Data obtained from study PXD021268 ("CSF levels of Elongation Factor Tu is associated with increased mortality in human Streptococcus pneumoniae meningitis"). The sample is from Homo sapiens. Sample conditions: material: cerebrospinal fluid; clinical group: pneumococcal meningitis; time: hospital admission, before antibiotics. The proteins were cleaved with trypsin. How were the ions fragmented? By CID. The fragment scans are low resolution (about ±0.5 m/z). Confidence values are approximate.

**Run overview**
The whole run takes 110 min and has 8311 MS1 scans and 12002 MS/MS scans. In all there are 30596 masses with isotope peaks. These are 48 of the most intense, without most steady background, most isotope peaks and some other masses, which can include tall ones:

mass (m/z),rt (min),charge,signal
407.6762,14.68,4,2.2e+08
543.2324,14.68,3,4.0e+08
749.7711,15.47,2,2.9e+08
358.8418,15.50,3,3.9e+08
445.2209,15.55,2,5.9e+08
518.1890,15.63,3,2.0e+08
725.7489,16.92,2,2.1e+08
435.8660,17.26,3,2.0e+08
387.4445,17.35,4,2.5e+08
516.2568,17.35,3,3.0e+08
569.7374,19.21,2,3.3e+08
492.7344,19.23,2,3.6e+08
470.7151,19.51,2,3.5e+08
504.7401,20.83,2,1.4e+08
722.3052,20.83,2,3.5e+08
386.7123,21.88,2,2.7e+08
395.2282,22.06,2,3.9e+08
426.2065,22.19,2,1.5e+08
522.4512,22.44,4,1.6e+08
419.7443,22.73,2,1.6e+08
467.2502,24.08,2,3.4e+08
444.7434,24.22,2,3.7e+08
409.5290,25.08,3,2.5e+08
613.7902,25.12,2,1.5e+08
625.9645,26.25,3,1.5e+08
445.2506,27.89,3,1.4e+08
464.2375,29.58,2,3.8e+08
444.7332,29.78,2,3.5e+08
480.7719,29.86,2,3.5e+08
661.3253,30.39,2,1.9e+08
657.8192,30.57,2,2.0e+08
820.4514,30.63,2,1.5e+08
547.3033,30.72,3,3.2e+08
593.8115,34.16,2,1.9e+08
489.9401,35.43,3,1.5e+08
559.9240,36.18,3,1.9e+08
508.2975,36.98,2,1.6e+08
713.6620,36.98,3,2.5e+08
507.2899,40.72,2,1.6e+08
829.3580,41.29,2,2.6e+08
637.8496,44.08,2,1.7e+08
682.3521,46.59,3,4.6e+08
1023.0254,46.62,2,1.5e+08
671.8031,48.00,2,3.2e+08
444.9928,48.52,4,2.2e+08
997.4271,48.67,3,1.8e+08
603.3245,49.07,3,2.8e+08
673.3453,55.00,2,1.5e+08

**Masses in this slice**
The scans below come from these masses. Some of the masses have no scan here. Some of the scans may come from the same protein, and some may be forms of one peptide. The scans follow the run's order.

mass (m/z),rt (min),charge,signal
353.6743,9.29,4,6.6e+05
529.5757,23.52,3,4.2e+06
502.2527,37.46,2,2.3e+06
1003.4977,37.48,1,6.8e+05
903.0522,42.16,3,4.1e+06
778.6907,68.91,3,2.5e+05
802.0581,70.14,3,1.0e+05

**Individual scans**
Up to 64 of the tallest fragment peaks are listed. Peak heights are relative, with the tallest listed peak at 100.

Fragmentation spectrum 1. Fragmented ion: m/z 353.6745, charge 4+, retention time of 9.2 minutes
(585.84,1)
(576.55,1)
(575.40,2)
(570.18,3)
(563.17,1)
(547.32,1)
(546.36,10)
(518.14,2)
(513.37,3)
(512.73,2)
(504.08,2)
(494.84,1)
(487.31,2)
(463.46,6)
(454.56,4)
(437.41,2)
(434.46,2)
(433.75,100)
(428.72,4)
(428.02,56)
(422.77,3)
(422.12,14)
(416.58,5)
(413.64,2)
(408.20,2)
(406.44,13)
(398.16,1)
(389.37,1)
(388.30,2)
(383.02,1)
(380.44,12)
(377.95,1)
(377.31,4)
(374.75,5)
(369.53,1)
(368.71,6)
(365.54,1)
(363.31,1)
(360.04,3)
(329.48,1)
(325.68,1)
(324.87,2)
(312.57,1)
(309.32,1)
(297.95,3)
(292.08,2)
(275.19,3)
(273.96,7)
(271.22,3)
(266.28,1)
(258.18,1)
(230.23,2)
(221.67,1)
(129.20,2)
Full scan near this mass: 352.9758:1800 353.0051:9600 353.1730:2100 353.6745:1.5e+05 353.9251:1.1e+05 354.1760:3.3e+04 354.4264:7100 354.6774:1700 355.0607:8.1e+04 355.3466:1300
Likeliest peptide: no peptide assigned

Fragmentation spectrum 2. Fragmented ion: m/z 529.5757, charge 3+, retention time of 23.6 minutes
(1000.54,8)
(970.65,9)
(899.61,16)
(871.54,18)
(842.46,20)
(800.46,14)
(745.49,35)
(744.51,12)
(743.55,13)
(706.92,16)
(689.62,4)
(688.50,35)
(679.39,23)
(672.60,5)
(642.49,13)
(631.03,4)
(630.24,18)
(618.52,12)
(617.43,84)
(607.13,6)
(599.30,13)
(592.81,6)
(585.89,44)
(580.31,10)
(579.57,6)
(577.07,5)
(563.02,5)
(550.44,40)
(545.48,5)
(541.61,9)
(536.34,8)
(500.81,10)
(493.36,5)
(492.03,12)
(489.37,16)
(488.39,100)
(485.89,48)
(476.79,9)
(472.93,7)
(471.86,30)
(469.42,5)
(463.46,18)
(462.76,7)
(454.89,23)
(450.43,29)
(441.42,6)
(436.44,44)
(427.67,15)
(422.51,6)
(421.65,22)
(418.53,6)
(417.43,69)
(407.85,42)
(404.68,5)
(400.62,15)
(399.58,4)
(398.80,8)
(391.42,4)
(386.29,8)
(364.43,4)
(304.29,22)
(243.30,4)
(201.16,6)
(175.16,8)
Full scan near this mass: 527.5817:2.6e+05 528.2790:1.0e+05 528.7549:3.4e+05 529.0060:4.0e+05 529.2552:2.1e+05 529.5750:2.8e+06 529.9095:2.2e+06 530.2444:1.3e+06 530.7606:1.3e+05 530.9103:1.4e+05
Likeliest peptide: VGGHAAE(+57.02)YGAEALER - 0.55 or (+57.02)-VGGHAAEYGAEALER - 0.20 or VGGH(+57.02)AAEYGAEALER - 0.15
The doubt is over which residue is modified.
Protein: Hemoglobin subunit alpha (HBA, P01966, Bos taurus) (or a close relative), a common contaminant
Fragment annotation (top candidate):
(1000.54,8) <?>
(970.65,9) <b10>
(899.61,16) <b9>
(871.54,18) <?>
(842.46,20) <b8>
(800.46,14) <?>
(745.49,35) <y7>
(744.51,12) <?>
(743.55,13) <?>
(706.92,16) <b14++ or y13-H2O++>
(689.62,4) <y6 13C>
(688.50,35) <y6>
(679.39,23) <b7>
(672.60,5) <?>
(642.49,13) <b13++>
(631.03,4) <?>
(630.24,18) <?>
(618.52,12) <y5 13C>
(617.43,84) <y5>
(607.13,6) <?>
(599.30,13) <?>
(592.81,6) <?>
(585.89,44) <b12++>
(580.31,10) <?>
(579.57,6) <?>
(577.07,5) <?>
(563.02,5) <?>
(550.44,40) <b11++>
(545.48,5) <?>
(541.61,9) <?>
(536.34,8) <?>
(500.81,10) <?>
(493.36,5) <b6>
(492.03,12) <?>
(489.37,16) <y4 13C>
(488.39,100) <y4>
(485.89,48) <b10++>
(476.79,9) <b10-H2O++>
(472.93,7) <?>
(471.86,30) <?>
(469.42,5) <?>
(463.46,18) <?>
(462.76,7) <?>
(454.89,23) <y8++>
(450.43,29) <b9++>
(441.42,6) <b9-H2O++>
(436.44,44) <?>
(427.67,15) <?>
(422.51,6) <?>
(421.65,22) <b8++>
(418.53,6) <y3 13C>
(417.43,69) <y3>
(407.85,42) <?>
(404.68,5) <?>
(400.62,15) <?>
(399.58,4) <?>
(398.80,8) <?>
(391.42,4) <?>
(386.29,8) <?>
(364.43,4) <y7-H2O++>
(304.29,22) <y2>
(243.30,4) <?>
(201.16,6) <?>
(175.16,8) <y1>

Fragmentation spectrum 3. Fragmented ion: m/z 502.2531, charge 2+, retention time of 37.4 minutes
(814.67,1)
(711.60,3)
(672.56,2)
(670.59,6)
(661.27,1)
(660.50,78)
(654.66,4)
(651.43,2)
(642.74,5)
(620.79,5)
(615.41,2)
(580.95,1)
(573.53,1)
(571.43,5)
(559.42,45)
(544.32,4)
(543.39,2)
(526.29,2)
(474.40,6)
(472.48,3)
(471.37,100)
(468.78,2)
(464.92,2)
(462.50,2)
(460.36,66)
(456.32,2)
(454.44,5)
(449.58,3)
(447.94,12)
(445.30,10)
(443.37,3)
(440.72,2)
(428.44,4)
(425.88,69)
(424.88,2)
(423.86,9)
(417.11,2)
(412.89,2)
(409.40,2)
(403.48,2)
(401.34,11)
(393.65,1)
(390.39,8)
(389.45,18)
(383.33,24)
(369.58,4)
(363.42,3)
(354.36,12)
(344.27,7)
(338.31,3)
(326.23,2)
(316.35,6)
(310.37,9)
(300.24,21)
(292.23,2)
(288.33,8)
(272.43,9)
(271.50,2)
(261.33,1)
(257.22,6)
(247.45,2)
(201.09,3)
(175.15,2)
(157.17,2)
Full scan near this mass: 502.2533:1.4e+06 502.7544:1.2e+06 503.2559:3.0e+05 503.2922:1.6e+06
Likeliest peptide: (+42.01)-M(+15.99)PGTVATLR - 0.98
Protein: Transmembrane protein 198 (TMEM198, Q66K66)
Fragment annotation:
(814.67,1) <?>
(711.60,3) <?>
(672.56,2) <?>
(670.59,6) <?>
(661.27,1) <?>
(660.50,78) <y6>
(654.66,4) <?>
(651.43,2) <?>
(642.74,5) <?>
(620.79,5) <?>
(615.41,2) <b6>
(580.95,1) <?>
(573.53,1) <?>
(571.43,5) <?>
(559.42,45) <y5>
(544.32,4) <b5>
(543.39,2) <?>
(526.29,2) <b5-H2O>
(474.40,6) <?>
(472.48,3) <?>
(471.37,100) <?>
(468.78,2) <?>
(464.92,2) <?>
(462.50,2) <?>
(460.36,66) <y4>
(456.32,2) <?>
(454.44,5) <?>
(449.58,3) <?>
(447.94,12) <?>
(445.30,10) <b4>
(443.37,3) <y4-NH3>
(440.72,2) <?>
(428.44,4) <?>
(425.88,69) <?>
(424.88,2) <?>
(423.86,9) <?>
(417.11,2) <?>
(412.89,2) <?>
(409.40,2) <?>
(403.48,2) <?>
(401.34,11) <?>
(393.65,1) <?>
(390.39,8) <?>
(389.45,18) <y3>
(383.33,24) <?>
(369.58,4) <?>
(363.42,3) <?>
(354.36,12) <?>
(344.27,7) <b3>
(338.31,3) <?>
(326.23,2) <?>
(316.35,6) <a3>
(310.37,9) <?>
(300.24,21) <?>
(292.23,2) <?>
(288.33,8) <y2>
(272.43,9) <?>
(271.50,2) <?>
(261.33,1) <?>
(257.22,6) <?>
(247.45,2) <?>
(201.09,3) <?>
(175.15,2) <y1>
(157.17,2) <?>

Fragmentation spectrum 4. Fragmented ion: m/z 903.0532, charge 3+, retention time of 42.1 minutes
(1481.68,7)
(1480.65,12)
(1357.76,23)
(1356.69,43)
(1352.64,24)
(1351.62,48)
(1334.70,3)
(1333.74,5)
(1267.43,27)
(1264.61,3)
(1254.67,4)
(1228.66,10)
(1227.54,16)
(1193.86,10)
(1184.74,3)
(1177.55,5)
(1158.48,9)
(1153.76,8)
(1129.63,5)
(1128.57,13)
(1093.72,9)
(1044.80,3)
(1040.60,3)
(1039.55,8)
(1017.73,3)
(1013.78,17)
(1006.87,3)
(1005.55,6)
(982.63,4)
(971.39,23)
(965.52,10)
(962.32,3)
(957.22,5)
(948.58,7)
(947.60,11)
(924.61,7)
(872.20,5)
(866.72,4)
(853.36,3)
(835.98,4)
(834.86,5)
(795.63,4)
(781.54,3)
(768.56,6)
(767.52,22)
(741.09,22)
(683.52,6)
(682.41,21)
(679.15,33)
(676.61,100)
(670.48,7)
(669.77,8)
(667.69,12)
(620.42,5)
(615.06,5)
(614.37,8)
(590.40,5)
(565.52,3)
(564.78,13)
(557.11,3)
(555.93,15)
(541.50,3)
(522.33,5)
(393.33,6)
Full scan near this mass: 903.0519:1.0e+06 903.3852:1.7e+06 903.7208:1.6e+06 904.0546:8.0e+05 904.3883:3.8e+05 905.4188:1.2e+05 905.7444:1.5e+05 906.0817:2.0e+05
Likeliest peptide: HQPQEFPTYVEPTNDEIC(+57.02)EAFR - 0.99
Protein: Vitamin D-binding protein (GC, P02774)
Fragment annotation:
(1481.68,7) <y12 13C>
(1480.65,12) <y12>
(1357.76,23) <b11 13C>
(1356.69,43) <b11>
(1352.64,24) <y11 13C>
(1351.62,48) <y11>
(1334.70,3) <?>
(1333.74,5) <?>
(1267.43,27) <b21++>
(1264.61,3) <?>
(1254.67,4) <y10>
(1228.66,10) <b10 13C>
(1227.54,16) <b10>
(1193.86,10) <b20++>
(1184.74,3) <?>
(1177.55,5) <?>
(1158.48,9) <b19++>
(1153.76,8) <?>
(1129.63,5) <b9 13C>
(1128.57,13) <b9>
(1093.72,9) <b18++>
(1044.80,3) <?>
(1040.60,3) <y8 13C>
(1039.55,8) <y8>
(1017.73,3) <?>
(1013.78,17) <b17++>
(1006.87,3) <?>
(1005.55,6) <?>
(982.63,4) <?>
(971.39,23) <y16++>
(965.52,10) <b8>
(962.32,3) <?>
(957.22,5) <b16++>
(948.58,7) <?>
(947.60,11) <?>
(924.61,7) <y7>
(872.20,5) <?>
(866.72,4) <?>
(853.36,3) <?>
(835.98,4) <?>
(834.86,5) <b14++>
(795.63,4) <?>
(781.54,3) <y13-H2O++>
(768.56,6) <b6 13C>
(767.52,22) <b6>
(741.09,22) <y12++>
(683.52,6) <y5 13C>
(682.41,21) <y5>
(679.15,33) <b11++>
(676.61,100) <y11++>
(670.48,7) <?>
(669.77,8) <?>
(667.69,12) <?>
(620.42,5) <b5>
(615.06,5) <?>
(614.37,8) <b10++>
(590.40,5) <?>
(565.52,3) <?>
(564.78,13) <b9++>
(557.11,3) <?>
(555.93,15) <b9-H2O++>
(541.50,3) <?>
(522.33,5) <y4>
(393.33,6) <y3>

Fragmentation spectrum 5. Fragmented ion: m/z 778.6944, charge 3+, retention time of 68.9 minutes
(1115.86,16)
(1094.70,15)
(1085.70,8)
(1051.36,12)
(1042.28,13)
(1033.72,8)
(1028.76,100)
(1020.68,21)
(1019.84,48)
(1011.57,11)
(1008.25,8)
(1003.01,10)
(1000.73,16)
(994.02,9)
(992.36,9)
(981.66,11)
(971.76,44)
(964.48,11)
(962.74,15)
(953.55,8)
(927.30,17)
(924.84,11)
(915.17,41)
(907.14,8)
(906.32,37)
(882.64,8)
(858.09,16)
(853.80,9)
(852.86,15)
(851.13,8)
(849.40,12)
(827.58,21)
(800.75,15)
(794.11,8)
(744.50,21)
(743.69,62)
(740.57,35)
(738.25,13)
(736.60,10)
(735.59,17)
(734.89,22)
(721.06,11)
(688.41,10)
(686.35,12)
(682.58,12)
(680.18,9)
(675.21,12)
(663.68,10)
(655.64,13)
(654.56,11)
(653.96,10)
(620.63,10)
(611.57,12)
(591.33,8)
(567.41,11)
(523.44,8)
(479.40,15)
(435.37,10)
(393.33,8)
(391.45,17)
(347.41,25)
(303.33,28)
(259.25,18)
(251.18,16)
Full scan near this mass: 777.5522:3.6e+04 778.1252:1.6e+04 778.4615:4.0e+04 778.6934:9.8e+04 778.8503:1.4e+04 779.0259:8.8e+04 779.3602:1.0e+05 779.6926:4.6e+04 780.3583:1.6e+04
Likeliest peptide: none found

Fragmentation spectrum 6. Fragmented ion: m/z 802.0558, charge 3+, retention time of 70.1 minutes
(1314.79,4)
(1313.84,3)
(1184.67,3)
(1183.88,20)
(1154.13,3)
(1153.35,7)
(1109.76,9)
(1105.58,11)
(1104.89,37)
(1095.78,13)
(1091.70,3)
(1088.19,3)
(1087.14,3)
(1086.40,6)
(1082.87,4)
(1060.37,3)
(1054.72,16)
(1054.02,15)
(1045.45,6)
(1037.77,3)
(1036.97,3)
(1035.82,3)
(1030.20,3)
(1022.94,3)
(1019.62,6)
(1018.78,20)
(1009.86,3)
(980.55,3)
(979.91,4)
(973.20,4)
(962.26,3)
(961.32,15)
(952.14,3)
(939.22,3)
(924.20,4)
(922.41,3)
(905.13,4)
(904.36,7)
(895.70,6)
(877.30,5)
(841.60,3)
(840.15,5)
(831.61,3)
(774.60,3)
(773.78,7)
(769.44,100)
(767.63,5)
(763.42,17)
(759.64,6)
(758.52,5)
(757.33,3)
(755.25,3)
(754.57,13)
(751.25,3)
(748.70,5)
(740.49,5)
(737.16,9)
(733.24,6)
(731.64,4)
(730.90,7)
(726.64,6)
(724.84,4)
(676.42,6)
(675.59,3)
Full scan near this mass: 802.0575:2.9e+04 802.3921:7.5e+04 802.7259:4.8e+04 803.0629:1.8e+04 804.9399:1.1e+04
Likeliest peptide: VPTADLEDVLPLAEDITNILSK with a calcium ion in place of two protons (+37.947 Da) (unlocalised) - 0.40 or other - 0.60
Protein: Vitamin D-binding protein (GC, P02774), if the peptide is right
Fragment annotation:
(1314.79,4) <?>
(1313.84,3) <?>
(1184.67,3) <?>
(1183.88,20) <?>
(1154.13,3) <?>
(1153.35,7) <?>
(1109.76,9) <?>
(1105.58,11) <?>
(1104.89,37) <y20++>
(1095.78,13) <y20-H2O++>
(1091.70,3) <?>
(1088.19,3) <?>
(1087.14,3) <?>
(1086.40,6) <?>
(1082.87,4) <?>
(1060.37,3) <?>
(1054.72,16) <?>
(1054.02,15) <y19++>
(1045.45,6) <?>
(1037.77,3) <?>
(1036.97,3) <?>
(1035.82,3) <?>
(1030.20,3) <?>
(1022.94,3) <?>
(1019.62,6) <?>
(1018.78,20) <y18++>
(1009.86,3) <?>
(980.55,3) <?>
(979.91,4) <?>
(973.20,4) <?>
(962.26,3) <?>
(961.32,15) <y17++>
(952.14,3) <?>
(939.22,3) <?>
(924.20,4) <?>
(922.41,3) <?>
(905.13,4) <?>
(904.36,7) <?>
(895.70,6) <?>
(877.30,5) <?>
(841.60,3) <?>
(840.15,5) <?>
(831.61,3) <?>
(774.60,3) <?>
(773.78,7) <?>
(769.44,100) <?>
(767.63,5) <?>
(763.42,17) <?>
(759.64,6) <?>
(758.52,5) <?>
(757.33,3) <?>
(755.25,3) <?>
(754.57,13) <?>
(751.25,3) <?>
(748.70,5) <?>
(740.49,5) <?>
(737.16,9) <?>
(733.24,6) <?>
(731.64,4) <?>
(730.90,7) <?>
(726.64,6) <?>
(724.84,4) <?>
(676.42,6) <?>
(675.59,3) <?>

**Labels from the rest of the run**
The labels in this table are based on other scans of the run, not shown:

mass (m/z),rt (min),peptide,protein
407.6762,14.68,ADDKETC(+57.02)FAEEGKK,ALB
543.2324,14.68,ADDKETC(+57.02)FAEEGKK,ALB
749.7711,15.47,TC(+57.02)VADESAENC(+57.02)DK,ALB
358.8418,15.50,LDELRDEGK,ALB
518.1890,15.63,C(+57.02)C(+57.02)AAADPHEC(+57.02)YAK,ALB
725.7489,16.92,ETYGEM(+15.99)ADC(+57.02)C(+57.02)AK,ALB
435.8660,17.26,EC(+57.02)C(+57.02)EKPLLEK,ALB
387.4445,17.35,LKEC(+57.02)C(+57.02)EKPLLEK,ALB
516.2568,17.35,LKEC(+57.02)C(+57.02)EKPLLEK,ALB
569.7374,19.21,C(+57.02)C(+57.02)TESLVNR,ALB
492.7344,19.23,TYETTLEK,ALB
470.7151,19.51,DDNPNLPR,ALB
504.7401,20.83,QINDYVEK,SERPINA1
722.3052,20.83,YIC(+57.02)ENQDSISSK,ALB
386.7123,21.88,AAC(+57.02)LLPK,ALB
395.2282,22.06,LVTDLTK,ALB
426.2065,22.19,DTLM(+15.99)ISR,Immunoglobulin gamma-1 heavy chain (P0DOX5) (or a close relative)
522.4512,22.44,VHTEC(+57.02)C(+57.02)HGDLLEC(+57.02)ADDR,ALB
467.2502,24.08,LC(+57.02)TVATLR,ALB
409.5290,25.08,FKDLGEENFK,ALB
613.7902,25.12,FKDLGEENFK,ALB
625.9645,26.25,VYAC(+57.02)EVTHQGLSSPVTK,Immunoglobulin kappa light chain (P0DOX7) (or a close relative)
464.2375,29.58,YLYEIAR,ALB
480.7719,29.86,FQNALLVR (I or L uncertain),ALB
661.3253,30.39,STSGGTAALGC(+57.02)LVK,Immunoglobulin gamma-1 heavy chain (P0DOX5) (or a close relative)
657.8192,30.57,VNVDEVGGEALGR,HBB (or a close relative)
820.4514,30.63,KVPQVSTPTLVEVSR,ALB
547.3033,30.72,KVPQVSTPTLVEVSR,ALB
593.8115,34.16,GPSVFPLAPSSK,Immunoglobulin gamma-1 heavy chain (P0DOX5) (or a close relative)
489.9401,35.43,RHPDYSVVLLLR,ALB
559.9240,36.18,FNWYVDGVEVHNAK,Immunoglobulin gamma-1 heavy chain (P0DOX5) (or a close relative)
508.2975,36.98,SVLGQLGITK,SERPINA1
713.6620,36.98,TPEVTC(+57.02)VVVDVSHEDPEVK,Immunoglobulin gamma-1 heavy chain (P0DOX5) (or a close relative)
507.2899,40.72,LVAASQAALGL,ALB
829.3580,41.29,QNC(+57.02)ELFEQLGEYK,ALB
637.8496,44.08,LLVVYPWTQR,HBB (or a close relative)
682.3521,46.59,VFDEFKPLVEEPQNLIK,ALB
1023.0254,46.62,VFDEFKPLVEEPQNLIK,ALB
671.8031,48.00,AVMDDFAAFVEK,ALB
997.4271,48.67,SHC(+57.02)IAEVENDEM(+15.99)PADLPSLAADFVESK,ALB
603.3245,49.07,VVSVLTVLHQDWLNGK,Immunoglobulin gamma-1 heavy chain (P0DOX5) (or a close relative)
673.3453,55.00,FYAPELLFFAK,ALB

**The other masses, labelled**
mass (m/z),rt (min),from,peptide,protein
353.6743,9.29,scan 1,unlabelled,-
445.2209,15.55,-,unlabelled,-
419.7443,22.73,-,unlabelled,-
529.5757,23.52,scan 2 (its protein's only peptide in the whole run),VGGHAAE(+57.02)YGAEALER (site uncertain),"HBA of Bos taurus (or a close relative), a contaminant (rests on one peptide)"
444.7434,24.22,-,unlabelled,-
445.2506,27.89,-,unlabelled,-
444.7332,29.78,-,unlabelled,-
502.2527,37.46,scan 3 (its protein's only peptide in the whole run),(+42.01)-M(+15.99)PGTVATLR,TMEM198 (rests on one peptide)
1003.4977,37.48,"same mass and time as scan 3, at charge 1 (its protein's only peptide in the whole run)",(+42.01)-M(+15.99)PGTVATLR,TMEM198 (rests on one peptide)
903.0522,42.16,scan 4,HQPQEFPTYVEPTNDEIC(+57.02)EAFR,GC
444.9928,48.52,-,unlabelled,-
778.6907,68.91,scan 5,unlabelled,-
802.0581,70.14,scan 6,"VPTADLEDVLPLAEDITNILSK plus a calcium ion in place of two protons (+37.947 Da), site not determined (only a guess)","GC, if the peptide is right"